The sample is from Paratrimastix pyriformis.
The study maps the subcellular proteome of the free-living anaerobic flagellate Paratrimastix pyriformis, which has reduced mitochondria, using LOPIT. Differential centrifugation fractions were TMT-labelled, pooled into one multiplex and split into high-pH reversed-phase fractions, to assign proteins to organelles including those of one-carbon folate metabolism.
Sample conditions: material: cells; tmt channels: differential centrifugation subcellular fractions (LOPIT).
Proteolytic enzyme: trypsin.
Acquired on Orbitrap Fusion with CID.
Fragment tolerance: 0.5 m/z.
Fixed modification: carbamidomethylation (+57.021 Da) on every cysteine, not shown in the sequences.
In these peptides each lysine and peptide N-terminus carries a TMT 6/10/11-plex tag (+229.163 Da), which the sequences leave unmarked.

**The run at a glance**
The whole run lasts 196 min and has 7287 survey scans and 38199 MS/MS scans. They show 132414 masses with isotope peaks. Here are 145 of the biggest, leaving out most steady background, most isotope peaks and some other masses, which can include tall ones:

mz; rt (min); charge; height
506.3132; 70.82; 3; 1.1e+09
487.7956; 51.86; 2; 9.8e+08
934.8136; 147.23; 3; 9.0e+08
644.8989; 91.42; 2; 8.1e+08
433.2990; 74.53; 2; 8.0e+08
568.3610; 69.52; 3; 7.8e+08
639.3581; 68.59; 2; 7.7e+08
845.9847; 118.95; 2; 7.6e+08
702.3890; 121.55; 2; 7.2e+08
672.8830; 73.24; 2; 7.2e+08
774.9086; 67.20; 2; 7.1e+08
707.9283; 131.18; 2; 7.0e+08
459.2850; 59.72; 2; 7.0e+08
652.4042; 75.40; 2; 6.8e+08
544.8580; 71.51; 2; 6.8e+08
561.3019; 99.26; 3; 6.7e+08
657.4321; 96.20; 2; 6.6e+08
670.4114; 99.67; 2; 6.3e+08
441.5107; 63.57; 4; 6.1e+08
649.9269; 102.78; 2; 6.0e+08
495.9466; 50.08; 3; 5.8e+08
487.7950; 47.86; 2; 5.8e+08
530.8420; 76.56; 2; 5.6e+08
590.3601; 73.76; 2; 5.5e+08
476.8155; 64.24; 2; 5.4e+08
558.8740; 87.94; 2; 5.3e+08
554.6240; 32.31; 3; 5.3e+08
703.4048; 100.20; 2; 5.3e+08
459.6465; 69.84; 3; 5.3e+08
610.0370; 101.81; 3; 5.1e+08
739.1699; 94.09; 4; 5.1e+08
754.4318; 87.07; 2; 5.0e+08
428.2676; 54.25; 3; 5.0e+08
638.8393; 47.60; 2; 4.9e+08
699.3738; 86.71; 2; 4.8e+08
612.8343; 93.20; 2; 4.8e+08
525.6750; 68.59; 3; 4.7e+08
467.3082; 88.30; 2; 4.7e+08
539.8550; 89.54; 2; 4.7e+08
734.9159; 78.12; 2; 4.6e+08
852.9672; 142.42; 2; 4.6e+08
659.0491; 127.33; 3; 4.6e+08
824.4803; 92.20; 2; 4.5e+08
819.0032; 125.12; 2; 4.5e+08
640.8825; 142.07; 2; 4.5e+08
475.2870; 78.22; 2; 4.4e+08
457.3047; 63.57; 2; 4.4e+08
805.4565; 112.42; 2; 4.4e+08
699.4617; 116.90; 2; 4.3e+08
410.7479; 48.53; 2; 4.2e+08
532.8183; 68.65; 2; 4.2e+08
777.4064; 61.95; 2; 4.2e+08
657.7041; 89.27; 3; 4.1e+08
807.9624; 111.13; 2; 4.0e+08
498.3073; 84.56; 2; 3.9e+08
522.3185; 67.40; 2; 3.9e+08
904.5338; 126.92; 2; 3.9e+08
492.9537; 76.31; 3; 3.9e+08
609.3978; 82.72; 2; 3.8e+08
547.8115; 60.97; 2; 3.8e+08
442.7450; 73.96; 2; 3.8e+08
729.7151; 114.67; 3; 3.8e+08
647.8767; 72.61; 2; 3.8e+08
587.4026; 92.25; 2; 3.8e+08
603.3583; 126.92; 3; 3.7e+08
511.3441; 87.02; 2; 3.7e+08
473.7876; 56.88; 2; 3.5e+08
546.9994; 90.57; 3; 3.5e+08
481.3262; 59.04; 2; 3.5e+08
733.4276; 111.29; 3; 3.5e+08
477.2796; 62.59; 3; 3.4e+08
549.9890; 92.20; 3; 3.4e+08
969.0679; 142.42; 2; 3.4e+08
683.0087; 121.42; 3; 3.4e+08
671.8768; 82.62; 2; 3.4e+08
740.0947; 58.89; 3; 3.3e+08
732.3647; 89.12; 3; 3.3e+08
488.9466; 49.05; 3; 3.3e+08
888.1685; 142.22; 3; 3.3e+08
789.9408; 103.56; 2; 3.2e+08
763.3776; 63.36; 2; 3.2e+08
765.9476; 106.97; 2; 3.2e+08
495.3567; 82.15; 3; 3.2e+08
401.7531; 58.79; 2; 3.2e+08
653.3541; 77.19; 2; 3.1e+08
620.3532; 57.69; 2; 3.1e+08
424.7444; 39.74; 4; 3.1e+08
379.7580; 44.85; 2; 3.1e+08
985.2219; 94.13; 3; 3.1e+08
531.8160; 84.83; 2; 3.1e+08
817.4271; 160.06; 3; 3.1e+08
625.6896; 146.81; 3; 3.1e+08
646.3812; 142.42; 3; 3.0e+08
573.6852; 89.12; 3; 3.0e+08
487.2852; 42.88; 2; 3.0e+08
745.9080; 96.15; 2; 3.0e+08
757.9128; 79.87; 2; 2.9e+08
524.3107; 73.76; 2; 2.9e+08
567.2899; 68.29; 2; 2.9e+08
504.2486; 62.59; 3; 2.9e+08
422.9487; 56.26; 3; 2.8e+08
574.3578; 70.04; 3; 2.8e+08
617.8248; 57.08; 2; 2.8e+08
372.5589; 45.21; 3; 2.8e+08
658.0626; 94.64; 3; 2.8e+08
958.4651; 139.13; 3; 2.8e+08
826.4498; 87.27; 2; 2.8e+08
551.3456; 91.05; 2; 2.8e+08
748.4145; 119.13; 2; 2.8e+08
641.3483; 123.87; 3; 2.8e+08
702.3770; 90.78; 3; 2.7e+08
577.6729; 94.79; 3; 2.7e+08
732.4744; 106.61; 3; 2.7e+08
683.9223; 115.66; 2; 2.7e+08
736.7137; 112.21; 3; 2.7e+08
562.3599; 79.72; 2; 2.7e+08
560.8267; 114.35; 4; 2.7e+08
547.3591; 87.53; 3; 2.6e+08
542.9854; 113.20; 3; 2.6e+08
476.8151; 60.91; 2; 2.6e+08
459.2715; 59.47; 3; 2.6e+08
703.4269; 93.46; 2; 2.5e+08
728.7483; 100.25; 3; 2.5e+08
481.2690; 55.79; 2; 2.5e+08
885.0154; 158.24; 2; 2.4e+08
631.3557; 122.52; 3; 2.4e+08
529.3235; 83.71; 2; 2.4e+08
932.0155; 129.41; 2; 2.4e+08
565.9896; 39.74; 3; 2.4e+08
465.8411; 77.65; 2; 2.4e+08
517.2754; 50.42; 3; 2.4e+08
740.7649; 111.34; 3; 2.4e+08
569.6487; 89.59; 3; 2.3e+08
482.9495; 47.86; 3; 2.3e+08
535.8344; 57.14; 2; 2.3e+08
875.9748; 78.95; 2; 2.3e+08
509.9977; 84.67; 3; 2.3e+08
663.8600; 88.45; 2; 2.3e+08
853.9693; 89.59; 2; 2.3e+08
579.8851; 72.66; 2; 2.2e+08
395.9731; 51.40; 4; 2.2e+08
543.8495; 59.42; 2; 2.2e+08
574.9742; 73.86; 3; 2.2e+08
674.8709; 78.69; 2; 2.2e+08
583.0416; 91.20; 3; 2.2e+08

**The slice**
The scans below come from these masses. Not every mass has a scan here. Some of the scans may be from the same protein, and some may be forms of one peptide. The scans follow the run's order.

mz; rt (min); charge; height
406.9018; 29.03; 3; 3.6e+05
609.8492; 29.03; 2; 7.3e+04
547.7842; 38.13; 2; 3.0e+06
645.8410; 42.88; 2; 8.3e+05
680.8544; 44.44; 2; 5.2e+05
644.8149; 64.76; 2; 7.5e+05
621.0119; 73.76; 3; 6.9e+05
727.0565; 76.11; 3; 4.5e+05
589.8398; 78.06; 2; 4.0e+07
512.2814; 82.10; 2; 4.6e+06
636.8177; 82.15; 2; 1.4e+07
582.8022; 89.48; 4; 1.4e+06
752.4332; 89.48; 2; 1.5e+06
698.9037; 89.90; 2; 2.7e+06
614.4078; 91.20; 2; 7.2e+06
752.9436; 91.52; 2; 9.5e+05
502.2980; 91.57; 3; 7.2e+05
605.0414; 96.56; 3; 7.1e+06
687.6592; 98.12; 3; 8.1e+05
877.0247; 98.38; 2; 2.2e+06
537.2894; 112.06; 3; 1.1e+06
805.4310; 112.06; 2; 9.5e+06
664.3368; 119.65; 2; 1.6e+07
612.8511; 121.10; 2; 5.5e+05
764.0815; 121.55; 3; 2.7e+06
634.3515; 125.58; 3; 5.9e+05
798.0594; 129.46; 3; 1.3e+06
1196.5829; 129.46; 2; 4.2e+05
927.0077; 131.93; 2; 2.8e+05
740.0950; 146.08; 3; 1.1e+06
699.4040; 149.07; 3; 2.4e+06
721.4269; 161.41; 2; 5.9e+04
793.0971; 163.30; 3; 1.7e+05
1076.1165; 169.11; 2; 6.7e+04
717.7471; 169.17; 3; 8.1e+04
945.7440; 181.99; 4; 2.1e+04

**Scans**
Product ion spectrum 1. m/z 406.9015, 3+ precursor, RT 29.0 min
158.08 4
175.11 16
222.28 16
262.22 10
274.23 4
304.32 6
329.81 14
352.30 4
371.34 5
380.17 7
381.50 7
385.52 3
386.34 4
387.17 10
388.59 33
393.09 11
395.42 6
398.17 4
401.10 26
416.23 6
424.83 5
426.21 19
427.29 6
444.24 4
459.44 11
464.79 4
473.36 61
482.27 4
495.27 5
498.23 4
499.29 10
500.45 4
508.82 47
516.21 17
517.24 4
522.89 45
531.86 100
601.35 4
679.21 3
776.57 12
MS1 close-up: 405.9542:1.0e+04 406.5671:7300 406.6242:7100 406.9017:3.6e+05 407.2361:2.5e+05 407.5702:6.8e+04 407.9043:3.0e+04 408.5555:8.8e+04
Best match: GRPYQNVR (confidence 99%)
Assignments: y1 at 175.11 | y2 at 274.23 | y4 at 516.21 | y6 at 776.57 | b2 2+ at 222.28 | b4 2+ at 352.30 | b5 2+ at 416.23 | b6 2+ at 473.36 | b7 2+ at 522.89 | y3-NH3 at 371.34 | y4-NH3 at 499.29 | b2-NH3 at 426.21 | y6 2+ or y3 at 388.59 | precursor-H2O 3+ at 401.10 | b2-NH3 iso1 at 427.29 | y4-NH3 iso1 at 500.45 | y4 iso1 at 517.24

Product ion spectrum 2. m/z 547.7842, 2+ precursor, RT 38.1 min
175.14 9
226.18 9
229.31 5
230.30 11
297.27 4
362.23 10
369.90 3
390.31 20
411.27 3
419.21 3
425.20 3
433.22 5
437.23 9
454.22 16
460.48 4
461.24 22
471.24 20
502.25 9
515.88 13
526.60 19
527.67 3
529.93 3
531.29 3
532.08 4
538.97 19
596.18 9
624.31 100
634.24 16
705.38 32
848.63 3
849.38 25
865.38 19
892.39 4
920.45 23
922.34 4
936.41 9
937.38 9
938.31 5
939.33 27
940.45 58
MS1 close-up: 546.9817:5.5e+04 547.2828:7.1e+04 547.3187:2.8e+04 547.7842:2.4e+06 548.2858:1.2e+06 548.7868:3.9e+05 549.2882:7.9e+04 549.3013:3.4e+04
Best match: not identified

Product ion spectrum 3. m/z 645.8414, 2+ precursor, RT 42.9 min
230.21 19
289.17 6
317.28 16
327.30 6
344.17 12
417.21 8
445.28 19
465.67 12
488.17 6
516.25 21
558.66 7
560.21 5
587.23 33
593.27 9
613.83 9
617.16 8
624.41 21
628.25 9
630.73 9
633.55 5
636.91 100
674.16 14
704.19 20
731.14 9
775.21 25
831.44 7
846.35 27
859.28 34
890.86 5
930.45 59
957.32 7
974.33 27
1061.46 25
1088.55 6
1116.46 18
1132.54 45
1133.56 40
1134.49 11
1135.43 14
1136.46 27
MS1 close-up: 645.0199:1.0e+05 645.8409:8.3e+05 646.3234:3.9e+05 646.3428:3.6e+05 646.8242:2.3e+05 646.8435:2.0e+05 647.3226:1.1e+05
Best match: SQAASGQAWR (confidence 99%)
Assignments: y4 at 560.21 | y5 at 617.16 | y6 at 704.19 | y7 at 775.21 | y8 at 846.35 | y9 at 974.33 | b1 at 317.28 | b2 at 445.28 | b3 at 516.25 | b4 at 587.23 | b5 at 674.16 | b6 at 731.14 | b7 at 859.28 | b8 at 930.45 | b9 at 1116.46 | y9-NH3 at 957.32 | a1 at 289.17 | a2 at 417.21 | a3 at 488.17 | a7 at 831.44 | a9 at 1088.55 | precursor-H2O 2+ at 636.91

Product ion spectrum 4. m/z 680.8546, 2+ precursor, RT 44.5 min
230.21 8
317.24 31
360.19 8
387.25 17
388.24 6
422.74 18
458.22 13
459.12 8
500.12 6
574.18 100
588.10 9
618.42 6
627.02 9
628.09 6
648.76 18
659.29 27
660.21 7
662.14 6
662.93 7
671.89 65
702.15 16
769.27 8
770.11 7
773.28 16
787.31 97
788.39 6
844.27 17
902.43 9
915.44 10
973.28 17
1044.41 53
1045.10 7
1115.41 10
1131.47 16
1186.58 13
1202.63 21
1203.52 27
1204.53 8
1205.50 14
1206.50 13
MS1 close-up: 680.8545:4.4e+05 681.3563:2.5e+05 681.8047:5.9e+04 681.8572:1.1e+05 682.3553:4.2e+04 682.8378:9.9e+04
Best match: SAADQAAAEAAR (confidence 99%)
Assignments: y6 at 588.10 | y7 at 659.29 | y8 at 787.31 | y9 at 902.43 | y10 at 973.28 | y11 at 1044.41 | b4 at 574.18 | b5 at 702.15 | b6 at 773.28 | b7 at 844.27 | b8 at 915.44 | b10 at 1115.41 | b11 at 1186.58 | y5-NH3 at 500.12 | y8-H2O at 769.27 | a2 at 360.19 | y3 or b1 at 317.24 | precursor-H2O 2+ at 671.89 | y7 iso1 at 660.21 | y8 iso1 at 788.39

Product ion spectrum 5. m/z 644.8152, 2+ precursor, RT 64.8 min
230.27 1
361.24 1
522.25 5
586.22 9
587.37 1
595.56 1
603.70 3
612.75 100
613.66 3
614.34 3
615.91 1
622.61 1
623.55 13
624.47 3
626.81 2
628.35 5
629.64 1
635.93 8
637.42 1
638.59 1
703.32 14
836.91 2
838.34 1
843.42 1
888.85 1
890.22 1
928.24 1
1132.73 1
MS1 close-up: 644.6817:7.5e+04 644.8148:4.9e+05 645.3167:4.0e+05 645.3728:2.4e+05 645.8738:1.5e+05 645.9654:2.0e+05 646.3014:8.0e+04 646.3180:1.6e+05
Best match: MLNDYM[Oxidation]TR (confidence 90%)
Assignments: y4 at 586.22 | b4 at 703.32 | precursor-H2O 2+ at 635.93 | y4 iso1 at 587.37

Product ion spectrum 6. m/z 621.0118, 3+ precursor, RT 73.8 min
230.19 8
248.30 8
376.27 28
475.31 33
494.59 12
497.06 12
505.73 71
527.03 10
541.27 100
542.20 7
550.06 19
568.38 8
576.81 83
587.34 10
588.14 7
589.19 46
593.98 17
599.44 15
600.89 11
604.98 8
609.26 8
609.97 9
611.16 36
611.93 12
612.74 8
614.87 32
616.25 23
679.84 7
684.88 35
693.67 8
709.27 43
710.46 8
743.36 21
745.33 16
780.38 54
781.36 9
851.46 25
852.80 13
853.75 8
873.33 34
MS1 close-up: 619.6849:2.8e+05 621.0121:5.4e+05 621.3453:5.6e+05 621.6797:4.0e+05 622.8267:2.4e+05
Best match: SAIDEQHAASFVK (confidence 95%)
Assignments: y1 at 376.27 | y2 at 475.31 | y4 at 709.27 | y5 at 780.38 | y6 at 851.46 | y7 2+ at 494.59 | b4 at 616.25 | b5 at 745.33 | b6 at 873.33 | b7 2+ at 505.73 | b8 2+ at 541.27 | b9 2+ at 576.81 | b11 2+ at 693.67 | b12 2+ at 743.36 | b11-H2O 2+ at 684.88 | y4 iso1 at 710.46 | y5 iso1 at 781.36

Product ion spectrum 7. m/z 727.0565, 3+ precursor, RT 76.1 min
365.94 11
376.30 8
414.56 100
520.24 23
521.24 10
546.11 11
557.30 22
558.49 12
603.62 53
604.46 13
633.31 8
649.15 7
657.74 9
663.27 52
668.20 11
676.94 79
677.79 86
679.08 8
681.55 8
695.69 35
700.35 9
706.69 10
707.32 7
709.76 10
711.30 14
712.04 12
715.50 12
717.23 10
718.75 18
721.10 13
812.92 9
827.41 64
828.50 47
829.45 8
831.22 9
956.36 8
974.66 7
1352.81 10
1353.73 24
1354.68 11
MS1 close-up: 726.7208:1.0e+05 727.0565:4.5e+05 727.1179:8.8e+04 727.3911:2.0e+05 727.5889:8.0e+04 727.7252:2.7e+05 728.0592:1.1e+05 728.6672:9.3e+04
Best match: QQAPPSHDDFPPLGSK (confidence 99%)
Assignments: y1 at 376.30 | y3 at 520.24 | y4 at 633.31 | y5 2+ at 365.94 | y6 at 827.41 | y6 2+ at 414.56 | y7 at 974.66 | b3 at 557.30 | b8 2+ at 546.11 | b9 2+ at 603.62 | b10 at 1352.81 | b10 2+ at 676.94 | y7-H2O at 956.36 | b10-H2O 2+ or b10-NH3 2+ at 668.20 | precursor-H2O 3+ at 721.10 | y3 iso1 at 521.24

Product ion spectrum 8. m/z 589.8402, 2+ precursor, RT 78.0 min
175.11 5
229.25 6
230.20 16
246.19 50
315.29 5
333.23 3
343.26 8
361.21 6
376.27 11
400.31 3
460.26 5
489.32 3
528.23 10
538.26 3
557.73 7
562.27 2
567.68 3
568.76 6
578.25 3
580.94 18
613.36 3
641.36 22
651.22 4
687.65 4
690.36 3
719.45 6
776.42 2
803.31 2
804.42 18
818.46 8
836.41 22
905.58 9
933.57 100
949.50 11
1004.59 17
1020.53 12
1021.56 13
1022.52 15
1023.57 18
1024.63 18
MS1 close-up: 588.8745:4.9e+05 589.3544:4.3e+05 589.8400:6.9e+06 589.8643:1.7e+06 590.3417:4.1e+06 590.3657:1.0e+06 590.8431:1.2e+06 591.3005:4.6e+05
Best match: LGQLYEAR (confidence 99%)
Assignments: y1 at 175.11 | y2 at 246.19 | y4 at 538.26 | y5 at 651.22 | y7 at 836.41 | b1 at 343.26 | b2 at 400.31 | b3 at 528.23 | b4 at 641.36 | b5 at 804.42 | b6 at 933.57 | b7 at 1004.59 | y2-NH3 at 229.25 | y7-H2O at 818.46 | a1 at 315.29 | a4 at 613.36 | a5 at 776.42 | precursor-H2O 2+ at 580.94

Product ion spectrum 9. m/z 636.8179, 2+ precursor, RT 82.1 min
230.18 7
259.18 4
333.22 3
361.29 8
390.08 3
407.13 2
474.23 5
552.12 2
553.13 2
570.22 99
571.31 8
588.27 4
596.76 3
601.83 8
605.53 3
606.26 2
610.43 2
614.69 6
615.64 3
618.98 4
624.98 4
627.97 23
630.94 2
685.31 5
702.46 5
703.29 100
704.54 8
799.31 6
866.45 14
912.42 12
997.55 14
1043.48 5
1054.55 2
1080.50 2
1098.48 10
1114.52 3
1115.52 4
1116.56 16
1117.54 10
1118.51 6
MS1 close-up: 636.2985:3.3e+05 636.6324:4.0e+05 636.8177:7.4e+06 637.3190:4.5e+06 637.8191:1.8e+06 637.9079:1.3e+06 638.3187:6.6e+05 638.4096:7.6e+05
Best match: MLNDYMTR (confidence 99%)
Assignments: y3 at 407.13 | y4 at 570.22 | y6 at 799.31 | y7 at 912.42 | b1 at 361.29 | b2 at 474.23 | b3 at 588.27 | b4 at 703.29 | b5 at 866.45 | b6 at 997.55 | b7 at 1098.48 | y2-NH3 at 259.18 | y3-NH3 at 390.08 | y4-NH3 at 553.13 | b7-H2O at 1080.50 | a1 at 333.22 | precursor-H2O 2+ at 627.97

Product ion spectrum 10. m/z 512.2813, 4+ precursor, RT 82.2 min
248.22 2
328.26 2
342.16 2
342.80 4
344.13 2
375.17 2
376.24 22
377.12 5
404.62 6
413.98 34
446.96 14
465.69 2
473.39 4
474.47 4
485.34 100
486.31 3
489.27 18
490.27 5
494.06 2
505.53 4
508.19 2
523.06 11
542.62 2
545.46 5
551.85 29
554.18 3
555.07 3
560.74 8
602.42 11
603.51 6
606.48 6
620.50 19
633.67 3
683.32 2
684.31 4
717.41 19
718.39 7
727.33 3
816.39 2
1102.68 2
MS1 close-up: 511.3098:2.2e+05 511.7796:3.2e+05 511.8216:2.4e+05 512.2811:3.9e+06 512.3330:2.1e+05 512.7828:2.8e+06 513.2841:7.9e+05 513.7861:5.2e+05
Best match: no reliable match

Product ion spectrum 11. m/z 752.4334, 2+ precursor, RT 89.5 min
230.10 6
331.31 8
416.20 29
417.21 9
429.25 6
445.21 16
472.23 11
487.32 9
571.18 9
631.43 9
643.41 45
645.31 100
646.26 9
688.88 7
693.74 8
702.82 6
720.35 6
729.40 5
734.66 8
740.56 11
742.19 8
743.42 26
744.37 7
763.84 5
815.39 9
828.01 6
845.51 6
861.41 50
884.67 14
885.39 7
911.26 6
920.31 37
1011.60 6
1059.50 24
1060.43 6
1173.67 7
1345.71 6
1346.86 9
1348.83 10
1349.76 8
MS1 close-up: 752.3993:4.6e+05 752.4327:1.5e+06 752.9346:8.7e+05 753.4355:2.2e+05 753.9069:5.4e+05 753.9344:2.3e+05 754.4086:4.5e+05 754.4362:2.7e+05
Best match: TNPFGDAKPV (confidence 99%)
Assignments: y4 at 643.41 | y6 at 815.39 | y8 at 1059.50 | y9 at 1173.67 | b1 at 331.31 | b2 at 445.21 | b6 at 861.41 | b8 2+ at 645.31 | b5-NH3 at 729.40 | precursor-H2O 2+ at 743.42 | y8 iso1 at 1060.43

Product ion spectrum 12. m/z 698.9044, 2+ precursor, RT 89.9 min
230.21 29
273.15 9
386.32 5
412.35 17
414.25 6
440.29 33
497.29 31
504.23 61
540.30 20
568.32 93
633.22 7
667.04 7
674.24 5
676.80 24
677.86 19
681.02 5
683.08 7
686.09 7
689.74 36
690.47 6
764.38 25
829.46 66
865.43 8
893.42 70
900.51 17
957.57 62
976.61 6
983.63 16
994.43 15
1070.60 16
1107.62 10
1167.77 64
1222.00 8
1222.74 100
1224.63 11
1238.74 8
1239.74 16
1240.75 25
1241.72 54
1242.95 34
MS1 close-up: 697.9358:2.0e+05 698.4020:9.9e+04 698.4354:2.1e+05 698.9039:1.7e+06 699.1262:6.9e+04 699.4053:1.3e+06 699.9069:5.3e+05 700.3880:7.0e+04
Best match: PLGAPVETLDR (confidence 99%)
Assignments: y4 at 504.23 | y5 at 633.22 | y7 at 829.46 | y8 at 900.51 | y9 at 957.57 | y10 at 1070.60 | b2 at 440.29 | b3 at 497.29 | b4 at 568.32 | b6 at 764.38 | b7 at 893.42 | b8 at 994.43 | b9 at 1107.62 | b10 at 1222.74 | y2-NH3 at 273.15 | y3-NH3 at 386.32 | b8-H2O at 976.61 | a2 at 412.35 | a4 at 540.30 | a7 at 865.43 | precursor-H2O 2+ at 689.74

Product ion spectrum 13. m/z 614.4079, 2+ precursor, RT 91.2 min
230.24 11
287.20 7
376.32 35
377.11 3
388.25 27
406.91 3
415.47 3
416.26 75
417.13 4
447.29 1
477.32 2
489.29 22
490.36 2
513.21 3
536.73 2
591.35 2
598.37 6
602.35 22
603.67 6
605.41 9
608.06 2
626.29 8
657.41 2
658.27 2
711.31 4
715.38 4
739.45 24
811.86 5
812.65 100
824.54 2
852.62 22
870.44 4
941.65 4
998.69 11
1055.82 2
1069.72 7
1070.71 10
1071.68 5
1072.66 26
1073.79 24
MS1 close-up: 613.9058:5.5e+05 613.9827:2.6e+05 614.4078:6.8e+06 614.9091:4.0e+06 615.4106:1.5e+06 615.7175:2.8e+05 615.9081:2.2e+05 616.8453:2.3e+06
Best match: GEPLLIK (confidence 99%)
Assignments: y1 at 376.32 | y2 at 489.29 | y3 at 602.35 | y4 at 715.38 | y5 at 812.65 | y5 2+ at 406.91 | y6 at 941.65 | b1 at 287.20 | b2 at 416.26 | b3 at 513.21 | b4 at 626.29 | b5 at 739.45 | b6 at 852.62 | a2 at 388.25 | a4 at 598.37 | precursor-H2O 2+ at 605.41 | b2 iso1 at 417.13 | y2 iso1 at 490.36

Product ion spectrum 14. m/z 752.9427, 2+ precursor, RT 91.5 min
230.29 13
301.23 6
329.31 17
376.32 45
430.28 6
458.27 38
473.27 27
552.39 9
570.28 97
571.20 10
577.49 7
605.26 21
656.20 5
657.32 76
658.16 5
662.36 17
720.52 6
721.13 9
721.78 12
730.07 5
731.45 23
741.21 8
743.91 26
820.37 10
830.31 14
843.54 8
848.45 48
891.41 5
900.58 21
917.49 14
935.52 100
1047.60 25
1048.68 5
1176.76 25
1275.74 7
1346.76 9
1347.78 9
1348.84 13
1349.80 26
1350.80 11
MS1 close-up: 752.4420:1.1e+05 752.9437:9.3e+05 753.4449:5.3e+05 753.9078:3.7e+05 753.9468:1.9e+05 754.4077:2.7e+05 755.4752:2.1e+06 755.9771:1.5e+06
Best match: VEFGSVSPPK (confidence 99%)
Assignments: y1 at 376.32 | y2 at 473.27 | y3 at 570.28 | y4 at 657.32 | y6 at 843.54 | y7 at 900.58 | y8 at 1047.60 | y9 at 1176.76 | b1 at 329.31 | b2 at 458.27 | b3 at 605.26 | b4 at 662.36 | b6 at 848.45 | b7 at 935.52 | y3-H2O at 552.39 | b5-H2O at 731.45 | b6-H2O at 830.31 | b7-H2O at 917.49 | a1 at 301.23 | a2 at 430.28 | a3 at 577.49 | a6 at 820.37 | precursor-H2O 2+ at 743.91 | y3 iso1 at 571.20 | y4 iso1 at 658.16 | y8 iso1 at 1048.68

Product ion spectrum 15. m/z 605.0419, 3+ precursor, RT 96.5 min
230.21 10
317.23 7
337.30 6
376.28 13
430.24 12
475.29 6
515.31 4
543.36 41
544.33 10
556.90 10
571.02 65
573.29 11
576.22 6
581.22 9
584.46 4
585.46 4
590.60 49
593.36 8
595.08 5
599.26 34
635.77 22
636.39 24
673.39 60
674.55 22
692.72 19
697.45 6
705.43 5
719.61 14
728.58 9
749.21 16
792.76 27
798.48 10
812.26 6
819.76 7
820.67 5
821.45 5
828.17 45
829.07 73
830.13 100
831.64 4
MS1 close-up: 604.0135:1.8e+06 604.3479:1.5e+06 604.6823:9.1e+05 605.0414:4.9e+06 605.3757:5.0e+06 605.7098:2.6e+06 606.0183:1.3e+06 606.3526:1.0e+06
Best match: SLLPGTWRPTVK (confidence 99%)
Assignments: y1 at 376.28 | y2 at 475.29 | y3 at 576.22 | y4 at 673.39 | y4 2+ at 337.30 | y9 2+ at 635.77 | y10 2+ at 692.72 | y11 2+ at 749.21 | b1 at 317.23 | b2 at 430.24 | b3 at 543.36 | b5 at 697.45 | b6 at 798.48 | b8 2+ at 571.02 | b11 2+ at 719.61 | a3 at 515.31 | precursor-H2O 3+ at 599.26 | b3 iso1 at 544.33 | y4 iso1 at 674.55

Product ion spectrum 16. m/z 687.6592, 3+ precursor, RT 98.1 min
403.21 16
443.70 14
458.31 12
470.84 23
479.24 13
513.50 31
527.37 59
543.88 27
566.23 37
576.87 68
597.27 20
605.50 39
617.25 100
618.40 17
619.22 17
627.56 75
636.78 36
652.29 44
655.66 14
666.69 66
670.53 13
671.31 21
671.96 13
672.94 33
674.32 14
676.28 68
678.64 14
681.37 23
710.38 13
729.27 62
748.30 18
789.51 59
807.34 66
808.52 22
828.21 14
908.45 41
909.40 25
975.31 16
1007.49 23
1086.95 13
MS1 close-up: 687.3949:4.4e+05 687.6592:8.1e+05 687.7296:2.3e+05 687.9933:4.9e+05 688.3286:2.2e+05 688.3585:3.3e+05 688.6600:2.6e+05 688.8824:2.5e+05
Best match: AIEMDPAEM[Oxidation]VYYNNR (confidence 99%)
Assignments: y3 at 403.21 | y4 at 566.23 | y5 at 729.27 | y6 at 828.21 | y7 at 975.31 | y10 2+ at 636.78 | b4 at 674.32 | b5 at 789.51 | b7 2+ at 479.24 | b9 2+ at 617.25 | b10 2+ at 666.69 | b11 2+ at 748.30 | b8 2+ or y8-H2O 2+ at 543.88

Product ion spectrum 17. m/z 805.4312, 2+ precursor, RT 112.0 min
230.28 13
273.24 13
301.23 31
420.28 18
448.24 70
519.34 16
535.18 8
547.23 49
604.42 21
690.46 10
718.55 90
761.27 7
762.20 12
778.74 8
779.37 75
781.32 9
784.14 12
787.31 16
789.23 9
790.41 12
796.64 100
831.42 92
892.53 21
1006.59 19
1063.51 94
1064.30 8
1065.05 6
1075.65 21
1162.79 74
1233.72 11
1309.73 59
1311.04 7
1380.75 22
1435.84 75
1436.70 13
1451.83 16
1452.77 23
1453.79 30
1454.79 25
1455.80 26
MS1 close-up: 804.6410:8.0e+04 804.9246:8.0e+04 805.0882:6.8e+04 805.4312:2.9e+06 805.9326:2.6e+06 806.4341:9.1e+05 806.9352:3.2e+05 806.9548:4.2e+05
Best match: AFVGNLPFSASDR (confidence 99%)
Assignments: y4 at 448.24 | y5 at 535.18 | y7 at 779.37 | y8 at 892.53 | y9 at 1006.59 | y10 at 1063.51 | y12 at 1309.73 | b1 at 301.23 | b3 at 547.23 | b4 at 604.42 | b5 at 718.55 | b6 at 831.42 | b8 at 1075.65 | b10 at 1233.72 | b12 at 1435.84 | y7-H2O at 761.27 | a1 at 273.24 | a2 at 420.28 | a3 at 519.34 | a5 at 690.46 | y11 or b9 at 1162.79 | precursor-H2O 2+ at 796.64 | b12 iso1 at 1436.70

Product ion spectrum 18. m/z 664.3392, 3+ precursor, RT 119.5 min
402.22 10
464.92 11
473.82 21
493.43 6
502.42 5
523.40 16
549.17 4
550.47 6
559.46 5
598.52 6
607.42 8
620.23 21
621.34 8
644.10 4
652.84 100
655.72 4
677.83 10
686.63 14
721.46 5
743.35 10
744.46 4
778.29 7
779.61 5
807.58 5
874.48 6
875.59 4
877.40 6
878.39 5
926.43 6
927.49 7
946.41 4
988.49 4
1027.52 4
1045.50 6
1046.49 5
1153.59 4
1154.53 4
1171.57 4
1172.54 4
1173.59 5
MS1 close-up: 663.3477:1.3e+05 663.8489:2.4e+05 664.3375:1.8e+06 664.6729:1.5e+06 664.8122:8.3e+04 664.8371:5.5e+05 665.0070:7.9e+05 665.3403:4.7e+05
Best match: WDIVMNGPAGTPYAGGR (confidence 99%)
Assignments: y6 at 620.23 | y7 at 721.46 | y8 at 778.29 | y10 at 946.41 | y10 2+ at 473.82 | y11 2+ at 502.42 | y12 2+ at 559.46 | b4 at 743.35 | b5 at 874.48 | b6 at 988.49 | b7 at 1045.50 | b9 2+ at 607.42 | b11 2+ at 686.63 | y10-H2O 2+ at 464.92 | b7-H2O at 1027.52 | b7 2+ or y5 at 523.40 | b11-H2O 2+ or b11-NH3 2+ at 677.83 | y6 iso1 at 621.34 | b4 iso1 at 744.46 | b5 iso1 at 875.59 | b7 iso1 at 1046.49

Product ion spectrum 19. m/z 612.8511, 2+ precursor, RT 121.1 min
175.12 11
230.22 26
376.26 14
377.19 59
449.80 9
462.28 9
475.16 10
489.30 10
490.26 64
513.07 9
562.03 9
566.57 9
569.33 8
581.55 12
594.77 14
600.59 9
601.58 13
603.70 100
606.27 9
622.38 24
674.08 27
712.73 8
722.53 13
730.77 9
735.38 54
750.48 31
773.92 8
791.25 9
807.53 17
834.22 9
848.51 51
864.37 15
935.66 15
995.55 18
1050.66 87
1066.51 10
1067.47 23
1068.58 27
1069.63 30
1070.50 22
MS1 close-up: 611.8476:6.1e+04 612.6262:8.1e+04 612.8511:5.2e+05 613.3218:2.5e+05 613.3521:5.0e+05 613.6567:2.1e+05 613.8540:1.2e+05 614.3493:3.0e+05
Best match: FLIFGGADR (confidence 99%)
Assignments: y1 at 175.12 | y5 at 475.16 | y6 at 622.38 | y7 at 735.38 | y8 at 848.51 | b1 at 377.19 | b2 at 490.26 | b4 at 750.48 | b5 at 807.53 | b6 at 864.37 | b7 at 935.66 | b8 at 1050.66 | a2 at 462.28 | a4 at 722.53 | precursor-H2O 2+ at 603.70

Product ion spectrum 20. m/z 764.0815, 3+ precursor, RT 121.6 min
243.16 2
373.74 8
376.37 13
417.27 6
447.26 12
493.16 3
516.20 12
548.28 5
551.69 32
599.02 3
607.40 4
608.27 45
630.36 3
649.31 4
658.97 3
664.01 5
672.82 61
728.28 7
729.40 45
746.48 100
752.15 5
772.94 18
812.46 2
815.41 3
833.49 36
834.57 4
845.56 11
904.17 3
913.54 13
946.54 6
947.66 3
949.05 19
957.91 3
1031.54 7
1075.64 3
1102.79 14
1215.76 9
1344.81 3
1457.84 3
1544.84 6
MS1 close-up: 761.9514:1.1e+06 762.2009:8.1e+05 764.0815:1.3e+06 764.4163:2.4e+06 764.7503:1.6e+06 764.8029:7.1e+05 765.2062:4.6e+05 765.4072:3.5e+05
Best match: AVDDSQWAIELSPTTAK (confidence 99%)
Assignments: y1 at 376.37 | y2 at 447.26 | y3 at 548.28 | y4 at 649.31 | y5 at 746.48 | y5 2+ at 373.74 | y6 at 833.49 | y6 2+ at 417.27 | y7 at 946.54 | y8 at 1075.64 | b4 at 630.36 | b6 at 845.56 | b7 at 1031.54 | b7 2+ at 516.20 | b8 at 1102.79 | b8 2+ at 551.69 | b9 at 1215.76 | b9 2+ at 608.27 | b10 at 1344.81 | b10 2+ at 672.82 | b11 at 1457.84 | b11 2+ at 729.40 | b12 at 1544.84 | b12 2+ at 772.94 | b16 2+ at 957.91 | y6-H2O at 815.41 | b10-H2O 2+ at 664.01 | b13-H2O 2+ at 812.46 | b15-H2O 2+ at 913.54 | b16-H2O 2+ at 949.05 | y6 iso1 at 834.57 | y7 iso1 at 947.66

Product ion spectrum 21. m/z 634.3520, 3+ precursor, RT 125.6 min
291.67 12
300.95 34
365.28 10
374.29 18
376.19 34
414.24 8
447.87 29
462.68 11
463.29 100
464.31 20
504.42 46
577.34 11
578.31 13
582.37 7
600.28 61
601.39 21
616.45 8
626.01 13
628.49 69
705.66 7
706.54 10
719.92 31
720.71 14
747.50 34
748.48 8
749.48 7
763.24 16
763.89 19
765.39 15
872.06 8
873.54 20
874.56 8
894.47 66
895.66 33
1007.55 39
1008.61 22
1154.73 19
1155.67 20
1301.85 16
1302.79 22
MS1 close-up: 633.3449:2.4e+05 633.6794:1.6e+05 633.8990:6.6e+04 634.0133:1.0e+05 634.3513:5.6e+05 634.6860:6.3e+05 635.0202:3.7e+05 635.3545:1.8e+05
Best match: AIYGMELFFHSK (confidence 99%)
Assignments: y1 at 376.19 | y2 at 463.29 | y3 at 600.28 | y3 2+ at 300.95 | y4 at 747.50 | b2 at 414.24 | b3 at 577.34 | b5 at 765.39 | b8 at 1154.73 | b10 2+ at 719.92 | b11 2+ at 763.24 | y3-H2O at 582.37 | b4-H2O at 616.45 | b6 2+ or y5 2+ at 447.87 | y6 2+ or b7 2+ at 504.42 | y5 or b6 at 894.47 | y6 or b7 at 1007.55 | precursor-H2O 3+ at 628.49 | y2 iso1 at 464.31 | y3 iso1 at 601.39 | y4 iso1 at 748.48

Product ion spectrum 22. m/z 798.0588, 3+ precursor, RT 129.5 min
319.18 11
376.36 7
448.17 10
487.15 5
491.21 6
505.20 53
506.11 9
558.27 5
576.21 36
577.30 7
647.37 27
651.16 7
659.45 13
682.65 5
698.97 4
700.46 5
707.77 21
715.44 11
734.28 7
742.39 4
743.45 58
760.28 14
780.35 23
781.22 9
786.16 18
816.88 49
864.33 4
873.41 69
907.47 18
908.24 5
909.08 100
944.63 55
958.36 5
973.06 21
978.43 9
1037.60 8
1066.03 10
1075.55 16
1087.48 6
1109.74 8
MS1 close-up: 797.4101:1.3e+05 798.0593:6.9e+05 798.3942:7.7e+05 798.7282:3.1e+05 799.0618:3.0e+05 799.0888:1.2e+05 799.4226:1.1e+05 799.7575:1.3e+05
Best match: DCPLTGSDPELAFLAAGEGSR (confidence 99%)
Assignments: y3 at 319.18 | y4 at 448.17 | y6 at 576.21 | y7 at 647.37 | y9 at 907.47 | y10 at 978.43 | y13 2+ at 659.45 | b4 at 715.44 | b8 at 1075.55 | b11 2+ at 707.77 | b12 2+ at 743.45 | b13 2+ at 816.88 | b15 2+ at 909.08 | b17 2+ at 973.06 | b18 2+ at 1037.60 | b19 2+ at 1066.03 | b20 2+ at 1109.74 | y6-H2O at 558.27 | y8-H2O at 742.39 | b11-H2O 2+ at 698.97 | b12-H2O 2+ at 734.28 | b14-H2O 2+ at 864.33 | y5 or b2 at 505.20 | y8 or y15 2+ at 760.28 | y16-NH3 2+ or y16-H2O 2+ at 780.35 | b6 or b14 2+ at 873.41 | y19 2+ or b16 2+ at 944.63 | y6 iso1 at 577.30

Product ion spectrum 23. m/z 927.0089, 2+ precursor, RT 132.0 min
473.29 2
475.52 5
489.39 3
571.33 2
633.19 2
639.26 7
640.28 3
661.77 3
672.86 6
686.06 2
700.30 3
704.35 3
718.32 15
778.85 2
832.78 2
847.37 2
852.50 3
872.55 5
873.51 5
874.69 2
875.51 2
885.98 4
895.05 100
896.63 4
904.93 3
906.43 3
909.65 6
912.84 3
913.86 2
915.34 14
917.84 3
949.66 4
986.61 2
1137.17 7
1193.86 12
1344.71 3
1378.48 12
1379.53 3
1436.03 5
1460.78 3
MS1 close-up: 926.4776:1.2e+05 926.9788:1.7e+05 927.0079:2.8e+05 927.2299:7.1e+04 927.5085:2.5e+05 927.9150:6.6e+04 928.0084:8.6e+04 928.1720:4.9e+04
Best match: VLEEM[Oxidation]PLFTPLYR (confidence 90%)
Assignments: y7 at 909.65 | b3 at 571.33 | b4 at 700.30 | b5 at 847.37

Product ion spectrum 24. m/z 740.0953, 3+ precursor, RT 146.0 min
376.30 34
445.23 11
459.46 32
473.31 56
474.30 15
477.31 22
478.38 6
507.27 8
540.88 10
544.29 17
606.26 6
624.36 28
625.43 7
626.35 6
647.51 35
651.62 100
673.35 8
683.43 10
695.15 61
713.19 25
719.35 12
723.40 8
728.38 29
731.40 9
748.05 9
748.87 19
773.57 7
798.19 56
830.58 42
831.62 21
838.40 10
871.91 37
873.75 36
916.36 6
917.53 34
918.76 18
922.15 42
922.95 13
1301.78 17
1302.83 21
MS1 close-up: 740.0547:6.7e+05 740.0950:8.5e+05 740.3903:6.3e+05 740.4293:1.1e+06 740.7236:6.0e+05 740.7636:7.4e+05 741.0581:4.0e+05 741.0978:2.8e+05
Best match: LLVQFPPNYPFEAPK (confidence 99%)
Assignments: y1 at 376.30 | y2 at 473.31 | y3 at 544.29 | y4 at 673.35 | y6 at 917.53 | y6 2+ at 459.46 | y7 2+ at 540.88 | y10 2+ at 695.15 | b4 at 683.43 | b5 at 830.58 | b9 at 1301.78 | b9 2+ at 651.62 | b11 2+ at 773.57 | b12 2+ at 838.40 | b13 2+ at 873.75 | b14 2+ at 922.15 | y2 iso1 at 474.30 | b5 iso1 at 831.62

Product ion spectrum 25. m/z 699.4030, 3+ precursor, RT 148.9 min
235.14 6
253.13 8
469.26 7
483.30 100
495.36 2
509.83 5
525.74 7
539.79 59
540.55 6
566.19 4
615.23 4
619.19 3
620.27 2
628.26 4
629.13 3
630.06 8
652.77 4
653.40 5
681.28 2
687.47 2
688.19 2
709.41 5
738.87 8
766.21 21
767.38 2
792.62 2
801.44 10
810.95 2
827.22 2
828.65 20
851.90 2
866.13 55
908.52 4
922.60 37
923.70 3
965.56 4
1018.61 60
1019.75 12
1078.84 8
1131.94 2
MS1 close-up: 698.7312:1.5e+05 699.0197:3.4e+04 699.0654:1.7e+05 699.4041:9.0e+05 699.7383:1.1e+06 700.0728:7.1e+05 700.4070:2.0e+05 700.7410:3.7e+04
Best match: unknown

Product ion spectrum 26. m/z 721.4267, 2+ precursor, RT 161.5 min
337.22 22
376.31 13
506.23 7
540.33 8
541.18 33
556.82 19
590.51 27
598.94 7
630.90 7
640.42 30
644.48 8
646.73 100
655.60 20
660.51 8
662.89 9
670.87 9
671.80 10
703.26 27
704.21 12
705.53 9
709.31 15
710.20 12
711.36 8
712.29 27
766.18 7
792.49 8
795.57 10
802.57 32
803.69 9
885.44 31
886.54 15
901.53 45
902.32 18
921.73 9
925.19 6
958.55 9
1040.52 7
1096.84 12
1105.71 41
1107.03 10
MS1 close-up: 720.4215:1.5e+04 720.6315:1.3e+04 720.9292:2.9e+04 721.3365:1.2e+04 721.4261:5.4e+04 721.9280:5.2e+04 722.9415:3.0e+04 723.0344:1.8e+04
Best match: no reliable match

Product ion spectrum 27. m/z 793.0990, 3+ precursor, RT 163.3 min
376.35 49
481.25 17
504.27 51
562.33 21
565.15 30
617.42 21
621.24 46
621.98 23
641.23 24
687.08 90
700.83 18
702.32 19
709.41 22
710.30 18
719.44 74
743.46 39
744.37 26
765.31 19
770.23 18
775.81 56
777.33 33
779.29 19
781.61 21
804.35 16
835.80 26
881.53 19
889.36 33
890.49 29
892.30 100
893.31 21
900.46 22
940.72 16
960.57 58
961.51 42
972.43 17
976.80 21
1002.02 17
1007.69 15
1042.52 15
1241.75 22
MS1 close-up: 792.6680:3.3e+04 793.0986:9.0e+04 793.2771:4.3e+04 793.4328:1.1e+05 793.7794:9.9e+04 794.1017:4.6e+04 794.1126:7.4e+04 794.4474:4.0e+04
Best match: GAPWTFAPALMLDCLQK (confidence 99%)
Assignments: y1 at 376.35 | y2 at 504.27 | y3 at 617.42 | y4 at 777.33 | y5 at 892.30 | y10 2+ at 709.41 | b4 at 641.23 | b6 at 889.36 | b7 at 960.57 | b9 2+ at 565.15 | b10 at 1241.75 | b10 2+ at 621.24 | b11 2+ at 687.08 | b12 2+ at 743.46 | y5 iso1 at 893.31 | b7 iso1 at 961.51

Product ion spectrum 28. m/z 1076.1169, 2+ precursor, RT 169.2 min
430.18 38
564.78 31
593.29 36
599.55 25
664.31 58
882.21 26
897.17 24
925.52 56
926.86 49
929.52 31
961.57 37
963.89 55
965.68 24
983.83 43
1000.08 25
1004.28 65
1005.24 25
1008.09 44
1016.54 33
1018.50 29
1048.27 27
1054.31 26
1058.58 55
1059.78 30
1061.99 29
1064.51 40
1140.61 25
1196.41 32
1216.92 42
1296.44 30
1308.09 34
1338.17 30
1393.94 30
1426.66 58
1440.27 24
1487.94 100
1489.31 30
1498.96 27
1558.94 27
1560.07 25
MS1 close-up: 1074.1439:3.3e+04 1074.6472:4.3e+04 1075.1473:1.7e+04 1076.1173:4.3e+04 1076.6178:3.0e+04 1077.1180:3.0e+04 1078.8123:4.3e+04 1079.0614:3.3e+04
Best match: SIYAPIMYGPAPLLIFR (confidence 85%); else another sequence or form (confidence 15%)
Assignments: y8 at 926.86 | y9 at 983.83 | y13 at 1487.94 | y14 at 1558.94 | b2 at 430.18 | b3 at 593.29 | b4 at 664.31 | b11 at 1393.94 | y9-H2O at 965.68 | y14 iso1 at 1560.07

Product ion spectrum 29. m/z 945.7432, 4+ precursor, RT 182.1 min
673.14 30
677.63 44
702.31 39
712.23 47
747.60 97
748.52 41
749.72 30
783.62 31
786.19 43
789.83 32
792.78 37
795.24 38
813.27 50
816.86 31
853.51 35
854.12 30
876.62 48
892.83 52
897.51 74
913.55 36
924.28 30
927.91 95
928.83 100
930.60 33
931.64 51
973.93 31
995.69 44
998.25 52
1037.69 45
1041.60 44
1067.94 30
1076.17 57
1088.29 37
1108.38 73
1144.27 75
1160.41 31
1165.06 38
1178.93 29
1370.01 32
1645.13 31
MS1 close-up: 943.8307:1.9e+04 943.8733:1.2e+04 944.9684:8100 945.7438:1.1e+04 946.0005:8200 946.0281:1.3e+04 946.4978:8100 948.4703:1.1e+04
Best match: unidentified

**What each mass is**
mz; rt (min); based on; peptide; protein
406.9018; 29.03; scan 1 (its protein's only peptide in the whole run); GRPYQNVR; Peptidyl-prolyl cis-trans isomerase (A0ABQ8UQI4) (rests on one peptide)
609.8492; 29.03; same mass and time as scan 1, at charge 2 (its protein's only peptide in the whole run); GRPYQNVR; Peptidyl-prolyl cis-trans isomerase (A0ABQ8UQI4) (rests on one peptide)
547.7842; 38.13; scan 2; unknown; -
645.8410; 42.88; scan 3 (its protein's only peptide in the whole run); SQAASGQAWR; N-acetylglucosaminylphosphatidylinositol deacetylase (A0ABQ8UF72) (rests on one peptide)
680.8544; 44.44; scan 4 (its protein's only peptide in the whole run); SAADQAAAEAAR; Uncharacterized protein (A0ABQ8UP36) (rests on one peptide)
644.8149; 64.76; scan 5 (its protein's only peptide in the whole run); MLNDYM[Oxidation]TR; NAD+ synthase (A0ABQ8UYM3) (rests on one peptide)
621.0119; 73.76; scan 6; SAIDEQHAASFVK; Pre-rRNA-processing protein TSR1 (A0ABQ8UDH2)
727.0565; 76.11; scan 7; QQAPPSHDDFPPLGSK; RRM domain-containing protein (A0ABQ8UUN9)
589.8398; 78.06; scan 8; LGQLYEAR; Stress-induced-phosphoprotein 1 (A0ABQ8UND4)
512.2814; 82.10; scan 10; unknown; -
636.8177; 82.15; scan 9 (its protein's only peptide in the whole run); MLNDYMTR; NAD+ synthase (A0ABQ8UYM3) (rests on one peptide)
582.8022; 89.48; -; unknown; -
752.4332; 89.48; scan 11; TNPFGDAKPV; RRM domain-containing protein (A0ABQ8UUN9)
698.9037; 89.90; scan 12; PLGAPVETLDR; Pre-rRNA-processing protein TSR1 (A0ABQ8UDH2)
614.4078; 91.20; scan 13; GEPLLIK; Transcription elongation factor SPT5 (A0ABQ8U7U9)
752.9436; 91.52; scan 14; VEFGSVSPPK; Kelch repeat protein (A0ABQ8U7T7)
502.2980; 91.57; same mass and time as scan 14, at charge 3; VEFGSVSPPK; Kelch repeat protein (A0ABQ8U7T7)
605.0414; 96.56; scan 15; SLLPGTWRPTVK; Ubiquitin-conjugating enzyme e2 d e (A0ABQ8UF62)
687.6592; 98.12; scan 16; AIEMDPAEM[Oxidation]VYYNNR; Stress-induced-phosphoprotein 1 (A0ABQ8UND4)
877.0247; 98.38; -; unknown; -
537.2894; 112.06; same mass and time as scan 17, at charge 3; AFVGNLPFSASDR; RRM domain-containing protein (A0ABQ8UUN9)
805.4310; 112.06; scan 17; AFVGNLPFSASDR; RRM domain-containing protein (A0ABQ8UUN9)
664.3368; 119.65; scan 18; WDIVMNGPAGTPYAGGR; Ubiquitin-conjugating enzyme e2 d e (A0ABQ8UF62)
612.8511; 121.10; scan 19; FLIFGGADR; Kelch repeat protein (A0ABQ8U7T7)
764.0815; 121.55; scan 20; AVDDSQWAIELSPTTAK; Stress-induced-phosphoprotein 1 (A0ABQ8UND4)
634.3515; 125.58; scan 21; AIYGMELFFHSK; Transcription elongation factor SPT5 (A0ABQ8U7U9)
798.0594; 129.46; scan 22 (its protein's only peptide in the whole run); DCPLTGSDPELAFLAAGEGSR; Uncharacterized protein (A0ABQ8UWB6) (rests on one peptide)
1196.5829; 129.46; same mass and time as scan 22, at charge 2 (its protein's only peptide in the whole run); DCPLTGSDPELAFLAAGEGSR; Uncharacterized protein (A0ABQ8UWB6) (rests on one peptide)
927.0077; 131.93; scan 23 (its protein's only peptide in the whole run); VLEEM[Oxidation]PLFTPLYR; Defective in cullin neddylation protein (A0ABQ8UZF0) (rests on one peptide)
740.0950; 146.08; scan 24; LLVQFPPNYPFEAPK; Ubiquitin-conjugating enzyme e2 d e (A0ABQ8UF62)
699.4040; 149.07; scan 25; unknown; -
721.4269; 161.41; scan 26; unknown; -
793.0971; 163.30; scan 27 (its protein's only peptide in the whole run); GAPWTFAPALMLDCLQK; ATP-dependent kinase YFH7 (A0ABQ8U9J6) (rests on one peptide)
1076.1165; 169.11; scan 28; SIYAPIMYGPAPLLIFR; Pre-rRNA-processing protein TSR1 (A0ABQ8UDH2)
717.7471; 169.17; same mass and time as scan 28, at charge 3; SIYAPIMYGPAPLLIFR; Pre-rRNA-processing protein TSR1 (A0ABQ8UDH2)
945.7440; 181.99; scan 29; unknown; -

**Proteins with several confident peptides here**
- Scans 6, 12 and 28: 3 peptides of Pre-rRNA-processing protein TSR1 (PAPYR_7241, A0ABQ8UDH2). These scans cover residues 43-53, 92-104 and 491-507 of its 648 residues.
- Scans 7, 11 and 17: 3 peptides of RRM domain-containing protein (PAPYR_2033, A0ABQ8UUN9). These scans cover residues 29-44, 168-180 and 237-246 of its 281 residues.
- Scans 8, 16 and 20: 3 peptides of Stress-induced-phosphoprotein 1 (PAPYR_2912, A0ABQ8UND4). These scans cover residues 64-80, 92-99 and 167-181 of its 261 residues.
- Scans 13 and 21: 2 peptides of Transcription elongation factor SPT5 (PAPYR_9632, A0ABQ8U7U9). These scans cover residues 137-143 and 168-179 of its 1133 residues.
- Scans 14 and 19: 2 peptides of Kelch repeat protein (PAPYR_9686, A0ABQ8U7T7). These scans cover residues 38-47 and 161-169 of its 311 residues.
- Scans 15, 18 and 24: 3 peptides of Ubiquitin-conjugating enzyme e2 d e (PAPYR_8936, A0ABQ8UF62). These scans cover residues 35-51, 54-68 and 91-102 of its 151 residues.